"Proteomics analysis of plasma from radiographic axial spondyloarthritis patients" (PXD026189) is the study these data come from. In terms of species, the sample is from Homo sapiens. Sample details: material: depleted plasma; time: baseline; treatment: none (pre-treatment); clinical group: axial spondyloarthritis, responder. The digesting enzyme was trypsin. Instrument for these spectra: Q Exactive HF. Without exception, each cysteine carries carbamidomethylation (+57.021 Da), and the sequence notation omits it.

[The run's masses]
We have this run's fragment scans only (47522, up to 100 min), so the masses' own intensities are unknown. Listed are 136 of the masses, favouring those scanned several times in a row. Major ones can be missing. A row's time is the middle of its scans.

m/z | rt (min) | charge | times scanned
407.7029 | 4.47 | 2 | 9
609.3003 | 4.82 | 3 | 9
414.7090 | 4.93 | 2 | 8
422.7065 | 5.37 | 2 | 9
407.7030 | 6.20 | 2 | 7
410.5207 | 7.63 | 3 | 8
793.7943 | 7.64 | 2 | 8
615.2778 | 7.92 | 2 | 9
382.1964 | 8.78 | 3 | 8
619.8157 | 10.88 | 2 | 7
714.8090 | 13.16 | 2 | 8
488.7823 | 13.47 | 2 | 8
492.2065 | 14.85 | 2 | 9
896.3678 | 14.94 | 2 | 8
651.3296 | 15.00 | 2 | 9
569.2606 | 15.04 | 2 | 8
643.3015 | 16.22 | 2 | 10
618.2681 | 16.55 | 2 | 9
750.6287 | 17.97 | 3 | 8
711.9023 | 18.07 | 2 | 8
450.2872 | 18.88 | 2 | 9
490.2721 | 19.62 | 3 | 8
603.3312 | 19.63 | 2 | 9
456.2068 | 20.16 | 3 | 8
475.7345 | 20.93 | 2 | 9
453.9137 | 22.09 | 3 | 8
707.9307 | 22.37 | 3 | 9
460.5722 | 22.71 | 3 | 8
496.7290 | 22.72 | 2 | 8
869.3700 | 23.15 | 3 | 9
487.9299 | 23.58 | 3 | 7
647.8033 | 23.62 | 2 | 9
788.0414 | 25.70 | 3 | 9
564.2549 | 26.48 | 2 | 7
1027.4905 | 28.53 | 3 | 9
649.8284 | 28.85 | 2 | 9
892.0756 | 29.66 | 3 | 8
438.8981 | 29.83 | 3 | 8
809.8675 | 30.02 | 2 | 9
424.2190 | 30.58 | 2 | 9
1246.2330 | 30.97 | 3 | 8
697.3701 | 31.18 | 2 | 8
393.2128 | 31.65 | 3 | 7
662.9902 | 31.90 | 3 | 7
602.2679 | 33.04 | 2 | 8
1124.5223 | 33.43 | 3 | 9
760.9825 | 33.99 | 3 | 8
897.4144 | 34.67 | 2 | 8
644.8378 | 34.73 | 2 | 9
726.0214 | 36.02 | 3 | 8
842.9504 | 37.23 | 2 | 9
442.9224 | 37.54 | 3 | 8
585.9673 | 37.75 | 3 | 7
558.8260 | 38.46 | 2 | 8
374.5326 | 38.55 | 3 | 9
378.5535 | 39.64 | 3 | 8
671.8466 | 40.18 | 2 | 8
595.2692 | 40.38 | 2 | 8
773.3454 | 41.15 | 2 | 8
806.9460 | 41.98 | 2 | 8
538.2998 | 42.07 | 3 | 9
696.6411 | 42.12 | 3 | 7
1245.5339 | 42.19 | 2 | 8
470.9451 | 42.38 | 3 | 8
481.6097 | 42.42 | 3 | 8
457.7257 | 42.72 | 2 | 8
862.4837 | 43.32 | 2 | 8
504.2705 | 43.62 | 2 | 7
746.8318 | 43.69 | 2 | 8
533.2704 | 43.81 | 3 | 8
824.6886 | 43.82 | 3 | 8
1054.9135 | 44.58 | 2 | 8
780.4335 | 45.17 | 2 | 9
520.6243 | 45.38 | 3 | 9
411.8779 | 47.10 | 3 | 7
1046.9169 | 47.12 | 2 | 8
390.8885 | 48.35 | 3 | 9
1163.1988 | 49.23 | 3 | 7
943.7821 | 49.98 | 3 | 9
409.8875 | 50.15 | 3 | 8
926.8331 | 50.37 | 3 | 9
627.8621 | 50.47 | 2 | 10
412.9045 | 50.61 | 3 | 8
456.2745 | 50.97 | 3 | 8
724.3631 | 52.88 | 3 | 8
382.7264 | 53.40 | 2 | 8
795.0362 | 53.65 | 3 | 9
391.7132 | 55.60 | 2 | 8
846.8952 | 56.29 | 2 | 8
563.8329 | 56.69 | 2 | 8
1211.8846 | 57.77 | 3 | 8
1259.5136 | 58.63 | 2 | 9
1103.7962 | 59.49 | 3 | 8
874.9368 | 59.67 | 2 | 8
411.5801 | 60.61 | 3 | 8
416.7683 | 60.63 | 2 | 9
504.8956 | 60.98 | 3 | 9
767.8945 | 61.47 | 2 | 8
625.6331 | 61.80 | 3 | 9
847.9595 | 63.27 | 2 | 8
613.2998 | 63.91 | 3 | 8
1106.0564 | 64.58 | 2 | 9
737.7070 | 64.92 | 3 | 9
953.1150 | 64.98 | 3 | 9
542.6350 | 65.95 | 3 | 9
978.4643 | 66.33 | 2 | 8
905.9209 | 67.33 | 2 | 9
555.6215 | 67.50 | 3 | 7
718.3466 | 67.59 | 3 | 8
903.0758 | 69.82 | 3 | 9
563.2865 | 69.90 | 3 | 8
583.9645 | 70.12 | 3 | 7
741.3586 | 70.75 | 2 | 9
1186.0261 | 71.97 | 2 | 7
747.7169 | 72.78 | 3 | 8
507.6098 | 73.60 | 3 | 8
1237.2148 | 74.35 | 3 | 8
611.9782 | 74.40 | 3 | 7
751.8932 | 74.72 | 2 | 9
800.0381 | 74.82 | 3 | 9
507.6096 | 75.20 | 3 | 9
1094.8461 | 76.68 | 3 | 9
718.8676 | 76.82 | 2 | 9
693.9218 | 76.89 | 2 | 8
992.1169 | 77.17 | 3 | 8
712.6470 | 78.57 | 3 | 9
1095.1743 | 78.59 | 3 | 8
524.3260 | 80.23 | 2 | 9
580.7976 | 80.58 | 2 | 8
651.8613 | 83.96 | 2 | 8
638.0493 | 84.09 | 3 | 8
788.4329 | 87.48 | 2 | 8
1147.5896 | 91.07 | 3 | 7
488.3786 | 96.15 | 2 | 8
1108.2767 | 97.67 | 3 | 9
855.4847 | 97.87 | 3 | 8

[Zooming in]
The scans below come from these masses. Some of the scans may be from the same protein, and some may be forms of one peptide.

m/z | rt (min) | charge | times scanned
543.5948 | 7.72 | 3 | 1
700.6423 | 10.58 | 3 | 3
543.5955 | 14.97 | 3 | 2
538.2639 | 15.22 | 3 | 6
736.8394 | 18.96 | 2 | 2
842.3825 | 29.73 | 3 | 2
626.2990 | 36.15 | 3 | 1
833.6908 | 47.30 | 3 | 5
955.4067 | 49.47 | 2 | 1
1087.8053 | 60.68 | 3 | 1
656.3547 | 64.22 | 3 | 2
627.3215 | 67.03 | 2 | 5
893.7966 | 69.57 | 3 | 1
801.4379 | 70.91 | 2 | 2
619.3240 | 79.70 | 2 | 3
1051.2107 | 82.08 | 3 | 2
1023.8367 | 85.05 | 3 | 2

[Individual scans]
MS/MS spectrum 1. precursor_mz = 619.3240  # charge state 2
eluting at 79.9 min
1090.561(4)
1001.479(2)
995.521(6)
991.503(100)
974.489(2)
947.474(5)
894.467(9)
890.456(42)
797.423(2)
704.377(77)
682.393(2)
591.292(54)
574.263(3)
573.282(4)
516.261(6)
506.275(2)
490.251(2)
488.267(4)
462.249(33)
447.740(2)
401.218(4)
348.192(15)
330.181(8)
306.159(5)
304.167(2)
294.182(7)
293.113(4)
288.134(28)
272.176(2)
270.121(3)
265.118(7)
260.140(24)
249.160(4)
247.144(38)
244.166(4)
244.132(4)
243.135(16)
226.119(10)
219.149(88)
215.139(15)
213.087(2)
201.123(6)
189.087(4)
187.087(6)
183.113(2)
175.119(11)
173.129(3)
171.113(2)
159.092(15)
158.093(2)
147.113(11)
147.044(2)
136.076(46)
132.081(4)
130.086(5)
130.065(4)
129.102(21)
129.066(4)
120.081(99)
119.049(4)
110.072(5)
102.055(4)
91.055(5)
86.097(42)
Proposed sequence: FVTWIEGVMR
How sure: confident
From: Plasminogen (PLG, P00747)
Interpreted peaks:
m/z 991.503: y8
m/z 120.081: F immonium
m/z 219.149: a2
m/z 704.377: y6
m/z 591.292: y5
m/z 890.456: y7
m/z 86.097: L/I immonium
m/z 247.144: b2
m/z 462.249: y4
m/z 288.134: TW internal
m/z 260.140: TW-CO internal
m/z 243.135: IE internal
m/z 215.139: IE-CO internal
m/z 159.092: W immonium
m/z 348.192: b3
m/z 175.119: y1
m/z 330.181: b3-H2O
m/z 201.123: VT internal
m/z 516.261: b4-H2O
m/z 306.159: y2
m/z 401.218: TWI internal
m/z 573.282: y5-H2O
m/z 1090.561: y9
m/z 102.055: E immonium
m/z 173.129: VT-CO internal
m/z 574.263: y5-NH3
m/z 158.093: y1-NH3
m/z 183.113: VT-H2O internal

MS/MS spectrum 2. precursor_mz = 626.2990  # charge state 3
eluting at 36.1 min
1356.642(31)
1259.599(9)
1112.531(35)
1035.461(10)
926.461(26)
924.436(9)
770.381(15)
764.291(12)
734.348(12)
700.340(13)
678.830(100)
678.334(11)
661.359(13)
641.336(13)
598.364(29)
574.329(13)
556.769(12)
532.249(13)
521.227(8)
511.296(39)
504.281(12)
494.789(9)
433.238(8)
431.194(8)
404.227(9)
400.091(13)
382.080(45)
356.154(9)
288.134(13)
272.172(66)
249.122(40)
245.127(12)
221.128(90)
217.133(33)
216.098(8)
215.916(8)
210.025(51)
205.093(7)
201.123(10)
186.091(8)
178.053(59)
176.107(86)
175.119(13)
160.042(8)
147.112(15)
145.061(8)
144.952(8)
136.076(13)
Proposed sequence: FTGSQPFGQ[Deamidated]GVEHATANK
How sure: fairly confident
From: Thrombospondin-1 (THBS1, P07996)
Interpreted peaks:
m/z 678.830: y13++
m/z 221.128: a2
m/z 249.122: b2
m/z 1112.531: y11
m/z 217.133: PF-CO internal
m/z 1356.642: y13
m/z 926.461: y9
m/z 770.381: y7
m/z 147.112: y1
m/z 288.134: b3-H2O
m/z 641.336: y6
m/z 734.348: y14-NH3++
m/z 556.769: y11++
m/z 245.127: PF internal
m/z 504.281: y5
m/z 1259.599: y12
m/z 145.061: GS internal
m/z 216.098: SQ internal
m/z 433.238: y4
m/z 431.194: PFGQ[Deamidated] internal

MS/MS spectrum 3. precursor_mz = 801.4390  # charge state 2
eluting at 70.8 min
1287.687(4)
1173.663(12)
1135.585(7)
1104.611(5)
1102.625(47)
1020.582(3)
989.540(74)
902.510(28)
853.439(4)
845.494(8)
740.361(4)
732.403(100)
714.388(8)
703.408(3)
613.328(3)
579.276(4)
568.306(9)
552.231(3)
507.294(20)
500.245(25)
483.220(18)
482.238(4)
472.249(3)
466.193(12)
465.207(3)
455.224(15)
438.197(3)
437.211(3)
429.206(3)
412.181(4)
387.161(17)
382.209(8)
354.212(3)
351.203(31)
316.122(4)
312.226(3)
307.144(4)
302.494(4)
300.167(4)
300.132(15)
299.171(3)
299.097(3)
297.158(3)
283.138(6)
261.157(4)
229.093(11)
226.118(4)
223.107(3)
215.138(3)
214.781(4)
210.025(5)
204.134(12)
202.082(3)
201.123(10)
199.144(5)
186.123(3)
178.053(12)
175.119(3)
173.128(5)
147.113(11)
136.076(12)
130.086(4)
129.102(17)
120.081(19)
Proposed sequence: LSNNALSGLPQGVFGK
How sure: confident
From: Carboxypeptidase N subunit 2 (CPN2, P22792)
Interpreted peaks:
m/z 732.403: y7
m/z 989.540: y10
m/z 1102.625: y11
m/z 351.203: y3
m/z 902.510: y9
m/z 500.245: b5
m/z 507.294: y5
m/z 120.081: F immonium
m/z 483.220: b5-NH3
m/z 387.161: SNNA internal
m/z 129.102: y1-H2O
m/z 300.132: NNA internal
m/z 1173.663: y12
m/z 204.134: y2
m/z 229.093: NN internal
m/z 147.113: y1
m/z 201.123: b2
m/z 845.494: y8
m/z 382.209: PQGV internal
m/z 1135.585: b12-NH3
m/z 283.138: PQG internal
m/z 173.128: a2
m/z 226.118: PQ internal
m/z 853.439: b9-NH3
m/z 412.181: b4-NH3
m/z 130.086: y1-NH3
m/z 740.361: b8-NH3
m/z 482.238: b5-H2O
m/z 472.249: a5
m/z 613.328: b6
m/z 202.082: SN internal
m/z 299.171: NAL internal
m/z 429.206: b4
m/z 186.123: y2-H2O
m/z 297.158: b3-H2O

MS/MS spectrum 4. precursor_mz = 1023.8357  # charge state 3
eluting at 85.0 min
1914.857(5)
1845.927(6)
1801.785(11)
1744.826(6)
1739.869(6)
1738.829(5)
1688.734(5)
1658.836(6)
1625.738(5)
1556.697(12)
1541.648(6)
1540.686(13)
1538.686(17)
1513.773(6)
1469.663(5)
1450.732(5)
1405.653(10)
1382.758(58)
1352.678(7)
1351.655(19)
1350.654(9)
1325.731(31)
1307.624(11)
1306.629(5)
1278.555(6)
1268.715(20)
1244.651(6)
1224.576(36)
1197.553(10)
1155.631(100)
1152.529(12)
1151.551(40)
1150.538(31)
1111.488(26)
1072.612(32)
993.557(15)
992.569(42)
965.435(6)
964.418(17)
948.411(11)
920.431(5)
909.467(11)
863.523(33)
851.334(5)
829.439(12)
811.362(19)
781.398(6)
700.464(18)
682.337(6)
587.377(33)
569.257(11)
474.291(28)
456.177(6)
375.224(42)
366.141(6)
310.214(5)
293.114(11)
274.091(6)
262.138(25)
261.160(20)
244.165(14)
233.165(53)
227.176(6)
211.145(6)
Proposed sequence: FINDYGTHYITSGSMGGIYEYILVIDK
How sure: confident
From: Complement component C8 alpha chain (C8A, P07357)
Interpreted peaks:
m/z 1155.631: y9
m/z 1382.758: y12
m/z 233.165: a2
m/z 992.569: y8
m/z 375.224: y3
m/z 1224.576: b10
m/z 863.523: y7
m/z 587.377: y5
m/z 1325.731: y11
m/z 474.291: y4
m/z 1111.488: b9
m/z 262.138: y2
m/z 261.160: b2
m/z 1268.715: y10
m/z 811.362: b7
m/z 700.464: y6
m/z 1538.686: b14-H2O
m/z 1556.697: b14
m/z 829.439: y15++
m/z 1307.624: b11-H2O
m/z 569.257: IYEY internal
m/z 293.114: YE internal
m/z 1801.785: b17
m/z 948.411: b8
m/z 227.176: IL internal
m/z 1513.773: y13
m/z 456.177: YEY internal
m/z 1845.927: y17
m/z 1469.663: b13
m/z 920.431: a8
m/z 1914.857: b18

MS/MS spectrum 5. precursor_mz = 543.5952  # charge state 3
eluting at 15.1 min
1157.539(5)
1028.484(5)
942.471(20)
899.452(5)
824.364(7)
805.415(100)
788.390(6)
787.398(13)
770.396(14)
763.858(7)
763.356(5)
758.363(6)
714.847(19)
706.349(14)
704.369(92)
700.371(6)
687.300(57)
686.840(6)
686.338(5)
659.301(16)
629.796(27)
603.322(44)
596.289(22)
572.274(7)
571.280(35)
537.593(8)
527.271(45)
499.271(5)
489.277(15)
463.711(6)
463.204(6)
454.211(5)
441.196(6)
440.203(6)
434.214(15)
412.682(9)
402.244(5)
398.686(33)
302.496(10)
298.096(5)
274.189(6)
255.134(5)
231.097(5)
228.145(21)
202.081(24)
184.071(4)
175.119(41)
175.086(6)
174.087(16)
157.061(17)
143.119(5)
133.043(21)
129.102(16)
Proposed sequence: RAPW[Oxidation]CHTTNSQVR
How sure: leaning
Runners-up: RAP[Oxidation]WCHTTNSQVR (doubtful)
From: Plasminogen (PLG, P00747), if the peptide is right
Interpreted peaks, taking the likeliest candidate:
m/z 805.415: y7
m/z 704.369: y6
m/z 687.300: b5
m/z 527.271: b4
m/z 603.322: y5
m/z 175.119: y1
m/z 202.081: NS internal
m/z 133.043: C(cam) immonium
m/z 228.145: b2
m/z 942.471: y8
m/z 174.087: NS-CO internal
m/z 489.277: y4
m/z 787.398: y7-H2O
m/z 412.682: b6++
m/z 537.593: precursor-H2O+++
m/z 824.364: b6
m/z 274.189: y2
m/z 463.204: b7++
m/z 788.390: y7-NH3
m/z 255.134: b4-H2O++
m/z 402.244: y3
m/z 298.096: CH internal
m/z 184.071: NS-H2O internal

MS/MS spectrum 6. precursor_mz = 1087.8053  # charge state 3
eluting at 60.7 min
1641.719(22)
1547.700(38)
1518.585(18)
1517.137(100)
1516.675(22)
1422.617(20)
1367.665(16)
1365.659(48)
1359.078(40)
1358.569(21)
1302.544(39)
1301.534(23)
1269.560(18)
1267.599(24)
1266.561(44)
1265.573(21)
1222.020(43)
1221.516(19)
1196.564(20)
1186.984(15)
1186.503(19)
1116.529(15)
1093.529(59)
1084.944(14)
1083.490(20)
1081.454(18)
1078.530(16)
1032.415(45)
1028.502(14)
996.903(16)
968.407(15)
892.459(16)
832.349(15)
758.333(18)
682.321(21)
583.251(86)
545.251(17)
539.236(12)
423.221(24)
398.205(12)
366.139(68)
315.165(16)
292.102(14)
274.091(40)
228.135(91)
Proposed sequence: VQSTELCAGHLAGGTDSCQGDSGGPLVCFEK plus an aluminium ion in place of three protons (+23.958 Da), site not determined
How sure: fairly confident
From: Plasminogen (PLG, P00747)
Interpreted peaks:
m/z 228.135: b2
m/z 583.251: y4
m/z 1093.529: y10
m/z 1359.078: y26++
m/z 1302.544: y25++
m/z 1267.599: b12
m/z 423.221: y3
m/z 1265.573: y12
m/z 682.321: y5
m/z 1196.564: b11
m/z 1083.490: b10
m/z 1081.454: y21-NH3++
m/z 545.251: b5
m/z 892.459: y7
m/z 315.165: b3
m/z 1186.984: y23++
m/z 1084.944: b21++
m/z 398.205: y6++

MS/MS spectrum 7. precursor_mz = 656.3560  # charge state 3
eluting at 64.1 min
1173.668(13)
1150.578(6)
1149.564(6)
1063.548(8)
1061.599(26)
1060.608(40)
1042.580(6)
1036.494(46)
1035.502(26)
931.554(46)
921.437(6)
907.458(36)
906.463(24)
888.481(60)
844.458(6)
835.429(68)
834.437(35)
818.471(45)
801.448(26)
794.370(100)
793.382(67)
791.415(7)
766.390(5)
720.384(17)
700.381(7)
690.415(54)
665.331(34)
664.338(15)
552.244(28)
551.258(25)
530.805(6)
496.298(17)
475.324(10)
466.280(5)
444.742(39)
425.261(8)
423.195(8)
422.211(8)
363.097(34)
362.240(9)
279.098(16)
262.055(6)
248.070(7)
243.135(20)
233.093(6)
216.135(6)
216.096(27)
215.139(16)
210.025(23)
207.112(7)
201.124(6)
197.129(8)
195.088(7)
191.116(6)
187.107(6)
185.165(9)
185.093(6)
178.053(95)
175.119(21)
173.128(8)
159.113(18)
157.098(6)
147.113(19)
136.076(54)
Proposed sequence: HGVQELEIELQSQLSKK isolated at M+1
How sure: tentative
Runners-up: HGVQ[Deamidated]ELEIELQSQLSKK (doubtful)
From: Keratin, type I cytoskeletal 9 (KRT9, P35527) (or a close relative), a common contaminant
Interpreted peaks, taking the likeliest candidate:
m/z 793.382: b7
m/z 690.415: y6
m/z 931.554: y8
m/z 818.471: y7
m/z 1060.608: y9
m/z 907.458: b8 iso1
m/z 801.448: y7-NH3
m/z 1035.502: b9
m/z 551.258: b5
m/z 906.463: b8
m/z 147.113: y1
m/z 664.338: b6
m/z 1173.668: y10
m/z 475.324: y4
m/z 362.240: y3
m/z 422.211: b4
m/z 195.088: b2
m/z 1042.580: y9-H2O
m/z 530.805: y9++
m/z 466.280: y8++

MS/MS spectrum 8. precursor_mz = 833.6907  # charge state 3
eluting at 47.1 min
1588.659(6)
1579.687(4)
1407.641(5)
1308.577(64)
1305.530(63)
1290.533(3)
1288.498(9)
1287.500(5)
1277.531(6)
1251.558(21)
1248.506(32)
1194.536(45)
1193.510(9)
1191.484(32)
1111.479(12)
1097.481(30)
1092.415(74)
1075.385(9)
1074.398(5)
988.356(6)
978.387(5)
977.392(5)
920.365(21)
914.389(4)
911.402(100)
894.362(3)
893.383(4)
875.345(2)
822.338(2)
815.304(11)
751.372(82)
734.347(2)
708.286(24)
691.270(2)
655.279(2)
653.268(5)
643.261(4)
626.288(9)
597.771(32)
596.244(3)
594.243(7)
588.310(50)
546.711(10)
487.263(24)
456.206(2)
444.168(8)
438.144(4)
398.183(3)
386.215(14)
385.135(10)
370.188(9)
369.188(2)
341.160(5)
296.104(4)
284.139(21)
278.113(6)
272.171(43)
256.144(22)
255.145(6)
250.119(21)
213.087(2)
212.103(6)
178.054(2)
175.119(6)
Proposed sequence: NYCRNPDGDVGGPWCYTTNPR
How sure: confident
From: Plasminogen (PLG, P00747)
Interpreted peaks:
m/z 911.402: y7
m/z 751.372: y6
m/z 1092.415: b9
m/z 1308.577: y11
m/z 1305.530: b12
m/z 588.310: y5
m/z 1194.536: y9
m/z 272.171: y2
m/z 597.771: y9++
m/z 1248.506: b11
m/z 1191.484: b10
m/z 1097.481: y8
m/z 487.263: y4
m/z 708.286: b5
m/z 256.144: PW-CO internal
m/z 1251.558: y10
m/z 284.139: PW internal
m/z 920.365: b7
m/z 250.119: a2
m/z 386.215: y3
m/z 1111.479: y19++
m/z 546.711: b9++
m/z 385.135: PDGD internal
m/z 1288.498: b12-NH3
m/z 1075.385: b9-NH3
m/z 626.288: y10++
m/z 444.168: PWC internal
m/z 594.243: b4
m/z 1277.531: a12
m/z 255.145: y2-NH3
m/z 175.119: y1
m/z 278.113: b2
m/z 212.103: NP internal
m/z 1588.659: b14
m/z 1074.398: b9-H2O
m/z 1407.641: y12
m/z 978.387: b8 iso1
m/z 341.160: GPW internal
m/z 653.268: b12++
m/z 977.392: b8
m/z 1579.687: y14
m/z 438.144: b3
m/z 596.244: b10++
m/z 398.183: GGPW internal
m/z 456.206: y7++
m/z 369.188: y3-NH3
m/z 734.347: y6-NH3
m/z 213.087: PD internal

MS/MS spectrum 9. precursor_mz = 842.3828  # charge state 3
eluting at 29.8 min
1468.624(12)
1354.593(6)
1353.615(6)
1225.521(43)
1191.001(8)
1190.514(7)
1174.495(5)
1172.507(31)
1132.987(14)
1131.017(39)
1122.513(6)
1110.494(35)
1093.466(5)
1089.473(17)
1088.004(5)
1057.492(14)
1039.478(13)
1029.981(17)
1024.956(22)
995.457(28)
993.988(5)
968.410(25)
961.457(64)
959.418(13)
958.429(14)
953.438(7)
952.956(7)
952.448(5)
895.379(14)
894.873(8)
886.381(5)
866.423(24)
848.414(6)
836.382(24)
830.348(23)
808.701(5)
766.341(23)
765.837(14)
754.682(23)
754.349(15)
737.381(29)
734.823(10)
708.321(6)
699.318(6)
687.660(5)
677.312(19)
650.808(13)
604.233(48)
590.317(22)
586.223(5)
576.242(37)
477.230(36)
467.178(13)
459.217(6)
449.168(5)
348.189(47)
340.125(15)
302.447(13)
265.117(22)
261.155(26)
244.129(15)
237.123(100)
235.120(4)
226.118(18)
Proposed sequence: TYSDHPEKVNKDDEEFIESNK isolated at M+1
How sure: fairly confident
From: Ceruloplasmin (CP, P00450)
Interpreted peaks:
m/z 237.123: a2
m/z 604.233: b5
m/z 348.189: y3
m/z 1225.521: y10
m/z 576.242: a5
m/z 477.230: y4
m/z 1110.494: y9
m/z 737.381: y6
m/z 995.457: y8
m/z 261.155: y2
m/z 866.423: y7
m/z 836.382: precursor-NH3+++
m/z 265.117: b2
m/z 590.317: y5
m/z 677.312: y11++
m/z 244.129: y2-NH3
m/z 340.125: SDH internal
m/z 1057.492: b9
m/z 958.429: b8
m/z 467.178: b4
m/z 959.418: b16-NH3++
m/z 1039.478: b9-H2O
m/z 952.956: y16-NH3++ iso1
m/z 1353.615: y11
m/z 848.414: y7-H2O
m/z 699.318: b12-NH3++
m/z 459.217: y4-H2O
m/z 1093.466: y9-NH3
m/z 952.448: y16-NH3++
m/z 449.168: b4-H2O
m/z 586.223: b5-H2O
m/z 235.120: HP internal

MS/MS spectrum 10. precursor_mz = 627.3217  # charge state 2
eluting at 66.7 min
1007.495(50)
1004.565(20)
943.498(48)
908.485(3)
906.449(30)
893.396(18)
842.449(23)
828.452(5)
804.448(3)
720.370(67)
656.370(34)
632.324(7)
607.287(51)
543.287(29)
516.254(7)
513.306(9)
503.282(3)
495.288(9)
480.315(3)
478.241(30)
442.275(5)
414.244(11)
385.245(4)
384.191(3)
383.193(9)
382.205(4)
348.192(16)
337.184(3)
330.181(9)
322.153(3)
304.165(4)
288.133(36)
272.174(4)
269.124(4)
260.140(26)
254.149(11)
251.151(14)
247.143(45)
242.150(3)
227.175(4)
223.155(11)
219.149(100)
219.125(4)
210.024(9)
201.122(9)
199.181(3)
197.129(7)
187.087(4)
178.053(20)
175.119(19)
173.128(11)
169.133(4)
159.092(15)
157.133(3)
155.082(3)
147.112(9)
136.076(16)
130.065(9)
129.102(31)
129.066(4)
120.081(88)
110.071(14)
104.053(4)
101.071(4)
Relative to scan 1, the neutral mass is about 16.00 Da heavier. The peaks in common include that scan's b2, b3 and y1. Shifted by that mass: that scan's y2 to 322.153, y4 to 478.241, y5 to 607.287, y6 to 720.370, y7 to 906.449.
Proposed sequence: FVTWIEGVM[Oxidation]R
How sure: confident
From: Plasminogen (PLG, P00747)
Interpreted peaks:
m/z 219.149: a2
m/z 120.081: F immonium
m/z 720.370: y6
m/z 607.287: y5
m/z 1007.495: y8
m/z 943.498: y8-CH4SO
m/z 247.143: b2
m/z 288.133: TW internal
m/z 656.370: y6-CH4SO
m/z 478.241: y4
m/z 906.449: y7
m/z 543.287: y5-CH4SO
m/z 260.140: TW-CO internal
m/z 842.449: y7-CH4SO
m/z 175.119: y1
m/z 348.192: b3
m/z 159.092: W immonium
m/z 414.244: y4-CH4SO
m/z 173.128: VT-CO internal
m/z 330.181: b3-H2O
m/z 201.122: VT internal
m/z 104.053: M immonium
m/z 322.153: y2

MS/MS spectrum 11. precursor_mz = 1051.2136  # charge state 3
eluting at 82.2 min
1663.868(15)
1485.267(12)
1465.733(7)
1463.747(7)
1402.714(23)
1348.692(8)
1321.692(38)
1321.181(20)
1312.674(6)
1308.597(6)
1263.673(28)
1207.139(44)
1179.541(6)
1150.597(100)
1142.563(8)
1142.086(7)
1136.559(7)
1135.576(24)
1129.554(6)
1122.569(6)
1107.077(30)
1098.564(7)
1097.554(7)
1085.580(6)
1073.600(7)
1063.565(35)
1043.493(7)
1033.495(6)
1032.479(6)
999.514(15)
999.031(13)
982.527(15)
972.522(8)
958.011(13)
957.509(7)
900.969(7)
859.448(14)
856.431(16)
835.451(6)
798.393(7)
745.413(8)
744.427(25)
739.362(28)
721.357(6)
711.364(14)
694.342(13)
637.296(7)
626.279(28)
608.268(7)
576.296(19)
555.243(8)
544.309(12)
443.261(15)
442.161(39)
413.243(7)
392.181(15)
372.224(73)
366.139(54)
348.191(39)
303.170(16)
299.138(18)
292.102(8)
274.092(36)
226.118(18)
Proposed sequence: ALYYDLISSPDIHGTYKELLDTVTAPQK
How sure: confident
From: Pigment epithelium-derived factor (SERPINF1, P36955)
Interpreted peaks:
m/z 1150.597: y21++
m/z 372.224: y3
m/z 1207.139: y22++
m/z 442.161: YYD internal
m/z 348.191: b3
m/z 1321.692: y24++ iso1
m/z 1063.565: y19++
m/z 1107.077: y20++
m/z 739.362: b6
m/z 1263.673: y23++
m/z 626.279: b5
m/z 744.427: y7
m/z 1402.714: y25++
m/z 1321.181: y24++
m/z 226.118: PQ internal
m/z 1663.868: y15
m/z 392.181: YDL internal
m/z 443.261: y4
m/z 711.364: a6
m/z 859.448: y8
m/z 958.011: y17++ iso1
m/z 544.309: y5
m/z 555.243: LYYD internal
m/z 972.522: y9
m/z 1142.086: y21-NH3++
m/z 957.509: y17++
m/z 1098.564: y20-NH3++
m/z 608.268: b5-H2O
m/z 900.969: y16++
m/z 1312.674: y24-NH3++
m/z 721.357: b6-H2O

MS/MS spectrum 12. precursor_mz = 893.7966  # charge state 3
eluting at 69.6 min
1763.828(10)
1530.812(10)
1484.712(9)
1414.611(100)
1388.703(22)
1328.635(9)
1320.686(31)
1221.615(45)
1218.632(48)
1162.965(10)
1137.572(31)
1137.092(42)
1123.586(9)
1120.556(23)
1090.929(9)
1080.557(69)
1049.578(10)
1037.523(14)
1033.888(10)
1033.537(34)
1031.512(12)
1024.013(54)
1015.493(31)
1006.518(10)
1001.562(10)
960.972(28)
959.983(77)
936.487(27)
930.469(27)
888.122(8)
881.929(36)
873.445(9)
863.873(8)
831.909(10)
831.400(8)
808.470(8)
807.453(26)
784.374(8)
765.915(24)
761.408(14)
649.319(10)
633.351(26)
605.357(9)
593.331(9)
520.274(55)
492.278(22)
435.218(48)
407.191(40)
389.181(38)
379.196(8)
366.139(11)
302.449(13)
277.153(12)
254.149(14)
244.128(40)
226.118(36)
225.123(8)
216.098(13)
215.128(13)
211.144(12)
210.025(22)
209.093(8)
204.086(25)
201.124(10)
Proposed sequence: DKYILQGVTSWGLGCARPNKPGVY
How sure: fairly confident
From: Plasminogen (PLG, P00747) (or a close relative)
Interpreted peaks:
m/z 959.983: y18++
m/z 1080.557: y20++
m/z 520.274: b4
m/z 1024.013: y19++
m/z 435.218: y4
m/z 1218.632: y22++
m/z 1137.092: y21++
m/z 244.128: b2
m/z 407.191: b3
m/z 389.181: b3-H2O
m/z 226.118: b2-H2O
m/z 881.929: y16++
m/z 1015.493: y19-NH3++
m/z 633.351: b5
m/z 1388.703: y13
m/z 492.278: a4
m/z 254.149: PGV internal
m/z 761.408: b6
m/z 277.153: YI internal
m/z 831.909: y15++ iso1
m/z 1001.562: y9
m/z 201.124: VT internal
m/z 831.400: y15++
m/z 888.122: precursor-NH3+++
m/z 379.196: a3

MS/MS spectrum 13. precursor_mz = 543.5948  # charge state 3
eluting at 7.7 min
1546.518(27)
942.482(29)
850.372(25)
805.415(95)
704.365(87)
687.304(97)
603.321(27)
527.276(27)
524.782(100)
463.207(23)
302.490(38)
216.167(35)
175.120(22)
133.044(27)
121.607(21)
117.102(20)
Proposed sequence: RAPW[Oxidation]CHTTNSQVR
How sure: leaning
Runners-up: RAP[Oxidation]WCHTTNSQVR (doubtful)
From: Plasminogen (PLG, P00747), if the peptide is right
Interpreted peaks, taking the likeliest candidate:
m/z 687.304: b5
m/z 805.415: y7
m/z 704.365: y6
m/z 942.482: y8
m/z 133.044: C(cam) immonium
m/z 527.276: b4
m/z 603.321: y5
m/z 463.207: b7++
m/z 175.120: y1

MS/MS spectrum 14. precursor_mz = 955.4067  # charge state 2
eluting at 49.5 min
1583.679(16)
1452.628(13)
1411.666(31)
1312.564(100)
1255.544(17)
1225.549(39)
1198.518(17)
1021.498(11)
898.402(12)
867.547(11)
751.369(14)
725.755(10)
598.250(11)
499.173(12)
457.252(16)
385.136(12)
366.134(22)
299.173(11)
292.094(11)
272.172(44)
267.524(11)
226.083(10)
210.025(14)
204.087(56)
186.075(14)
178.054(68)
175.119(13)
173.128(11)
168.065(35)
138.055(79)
Compared with scan 8, the neutral mass is about 589.25 Da lighter. The peaks in common include scan 8's y1, y2 and y6.
Proposed sequence: NPDGDVGGPW[Trp->Kynurenin]CYTTNPR
How sure: fairly confident
From: Plasminogen (PLG, P00747)
Interpreted peaks:
m/z 1312.564: y11
m/z 272.172: y2
m/z 1411.666: y12
m/z 366.134: b4-H2O
m/z 1255.544: y10
m/z 1198.518: y9
m/z 1583.679: y14
m/z 751.369: y6
m/z 175.119: y1
m/z 499.173: b5
m/z 898.402: y16++
m/z 385.136: PDGD internal
m/z 598.250: b6

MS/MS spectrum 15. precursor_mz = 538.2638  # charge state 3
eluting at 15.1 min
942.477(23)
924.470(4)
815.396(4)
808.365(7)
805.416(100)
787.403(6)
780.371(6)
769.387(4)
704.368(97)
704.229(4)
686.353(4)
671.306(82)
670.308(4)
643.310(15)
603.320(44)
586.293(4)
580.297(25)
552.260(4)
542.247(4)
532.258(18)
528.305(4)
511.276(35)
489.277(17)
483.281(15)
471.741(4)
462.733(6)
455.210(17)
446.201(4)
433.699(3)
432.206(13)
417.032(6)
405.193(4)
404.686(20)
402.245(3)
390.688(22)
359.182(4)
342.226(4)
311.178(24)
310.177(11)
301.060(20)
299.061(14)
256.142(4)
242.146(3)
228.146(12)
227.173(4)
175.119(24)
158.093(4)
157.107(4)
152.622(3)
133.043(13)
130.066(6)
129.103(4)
Proposed sequence: RAPWCHTTNSQVR
How sure: confident
From: Plasminogen (PLG, P00747)
Interpreted peaks:
m/z 805.416: y7
m/z 704.368: y6
m/z 671.306: b5
m/z 603.320: y5
m/z 511.276: b4
m/z 175.119: y1
m/z 942.477: y8
m/z 404.686: b6++
m/z 532.258: precursor-H2O+++
m/z 489.277: y4
m/z 455.210: b7++
m/z 643.310: a5
m/z 483.281: a4
m/z 133.043: C(cam) immonium
m/z 228.146: b2
m/z 808.365: b6
m/z 780.371: a6
m/z 787.403: y7-H2O
m/z 462.733: y8-H2O++
m/z 158.093: y1-NH3
m/z 256.142: b4++
m/z 157.107: y1-H2O
m/z 924.470: y8-H2O
m/z 471.741: y8++
m/z 670.308: b11++
m/z 686.353: y6-H2O
m/z 446.201: b7-H2O++
m/z 586.293: y5-NH3
m/z 402.245: y3

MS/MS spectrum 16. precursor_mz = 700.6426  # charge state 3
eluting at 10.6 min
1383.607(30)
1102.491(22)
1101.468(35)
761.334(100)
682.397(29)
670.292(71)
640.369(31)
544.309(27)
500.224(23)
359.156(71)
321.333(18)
Proposed sequence: RRECDNPAPQN[Deamidated]GGASCPGR
How sure: tentative
From: Complement component C8 alpha chain (C8A, P07357), if the peptide is right
Interpreted peaks:
m/z 761.334: y8
m/z 670.292: b11++
m/z 359.156: b5++
m/z 1101.468: y11
m/z 1383.607: y14
m/z 500.224: b8++

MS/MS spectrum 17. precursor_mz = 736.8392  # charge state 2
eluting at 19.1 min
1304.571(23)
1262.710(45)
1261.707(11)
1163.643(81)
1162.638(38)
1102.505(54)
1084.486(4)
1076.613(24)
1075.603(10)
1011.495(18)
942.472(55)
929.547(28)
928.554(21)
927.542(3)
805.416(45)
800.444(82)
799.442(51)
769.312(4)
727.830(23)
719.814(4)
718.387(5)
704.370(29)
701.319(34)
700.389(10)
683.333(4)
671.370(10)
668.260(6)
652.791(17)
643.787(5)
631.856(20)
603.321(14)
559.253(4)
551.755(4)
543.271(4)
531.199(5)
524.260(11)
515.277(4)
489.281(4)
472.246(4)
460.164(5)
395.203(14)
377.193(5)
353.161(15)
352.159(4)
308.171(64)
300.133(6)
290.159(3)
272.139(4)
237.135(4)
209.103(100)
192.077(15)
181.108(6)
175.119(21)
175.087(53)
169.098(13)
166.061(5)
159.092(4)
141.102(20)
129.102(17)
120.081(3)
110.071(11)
Against scan 15, this peptide measures about 140.11 Da lighter. Recurring here: scan 15's y1, y4, y5, y6, y7 and y8. Shifted by that mass: scan 15's b5 to 531.199 (b4 here), b6 to 668.260 (b5 here).
Proposed sequence: APW[Oxidation]CHTTNSQVR
How sure: fairly confident
From: Plasminogen (PLG, P00747)
Interpreted peaks:
m/z 942.472: y8
m/z 1102.505: y9
m/z 805.416: y7
m/z 701.319: y11++
m/z 704.370: y6
m/z 727.830: precursor-H2O++
m/z 1304.571: y10
m/z 175.119: y1
m/z 141.102: a2
m/z 652.791: y10++
m/z 353.161: b3-H2O
m/z 603.321: y5
m/z 169.098: b2
m/z 110.071: H immonium
m/z 668.260: b5
m/z 643.787: y10-H2O++
m/z 460.164: PW[Oxidation]C internal
m/z 531.199: b4
m/z 769.312: b6
m/z 551.755: y9++
m/z 159.092: W immonium
m/z 1084.486: y9-H2O
m/z 472.246: y4-NH3
m/z 489.281: y4

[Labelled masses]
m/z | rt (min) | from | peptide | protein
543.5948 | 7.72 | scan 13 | RAPW[Oxidation]CHTTNSQVR (uncertain) | PLG, if the peptide is right
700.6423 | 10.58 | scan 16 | RRECDNPAPQN[Deamidated]GGASCPGR (uncertain) | C8A, if the peptide is right
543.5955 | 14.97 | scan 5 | RAPW[Oxidation]CHTTNSQVR (uncertain) | PLG, if the peptide is right
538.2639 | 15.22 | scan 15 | RAPWCHTTNSQVR | PLG
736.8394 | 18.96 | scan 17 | APW[Oxidation]CHTTNSQVR | PLG
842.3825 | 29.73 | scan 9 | TYSDHPEKVNKDDEEFIESNK isolated at M+1 | CP
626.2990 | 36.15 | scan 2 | FTGSQPFGQ[Deamidated]GVEHATANK | THBS1
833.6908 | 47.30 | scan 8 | NYCRNPDGDVGGPWCYTTNPR | PLG
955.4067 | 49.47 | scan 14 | NPDGDVGGPW[Trp->Kynurenin]CYTTNPR | PLG
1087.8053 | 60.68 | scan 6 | VQSTELCAGHLAGGTDSCQGDSGGPLVCFEK, carrying an aluminium ion in place of three protons (+23.958 Da) at an undetermined site | PLG
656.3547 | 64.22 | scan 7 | HGVQELEIELQSQLSKK isolated at M+1 (uncertain) | KRT9 (or a close relative), a contaminant
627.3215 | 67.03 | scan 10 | FVTWIEGVM[Oxidation]R | PLG
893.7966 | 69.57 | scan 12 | DKYILQGVTSWGLGCARPNKPGVY | PLG (or a close relative)
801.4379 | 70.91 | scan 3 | LSNNALSGLPQGVFGK | CPN2
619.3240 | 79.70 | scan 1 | FVTWIEGVMR | PLG
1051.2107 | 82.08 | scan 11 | ALYYDLISSPDIHGTYKELLDTVTAPQK | SERPINF1
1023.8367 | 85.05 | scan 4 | FINDYGTHYITSGSMGGIYEYILVIDK | C8A

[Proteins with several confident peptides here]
- Scans 1, 6, 8, 10, 12, 14, 15 and 17: 7 peptides of Plasminogen (PLG, P00747). These scans cover residues 331-343, 529-549, 739-793 and 799-808 of its 810 residues. 1 of the peptides could also come from a close relative. Scans 5 and 13 may belong here too.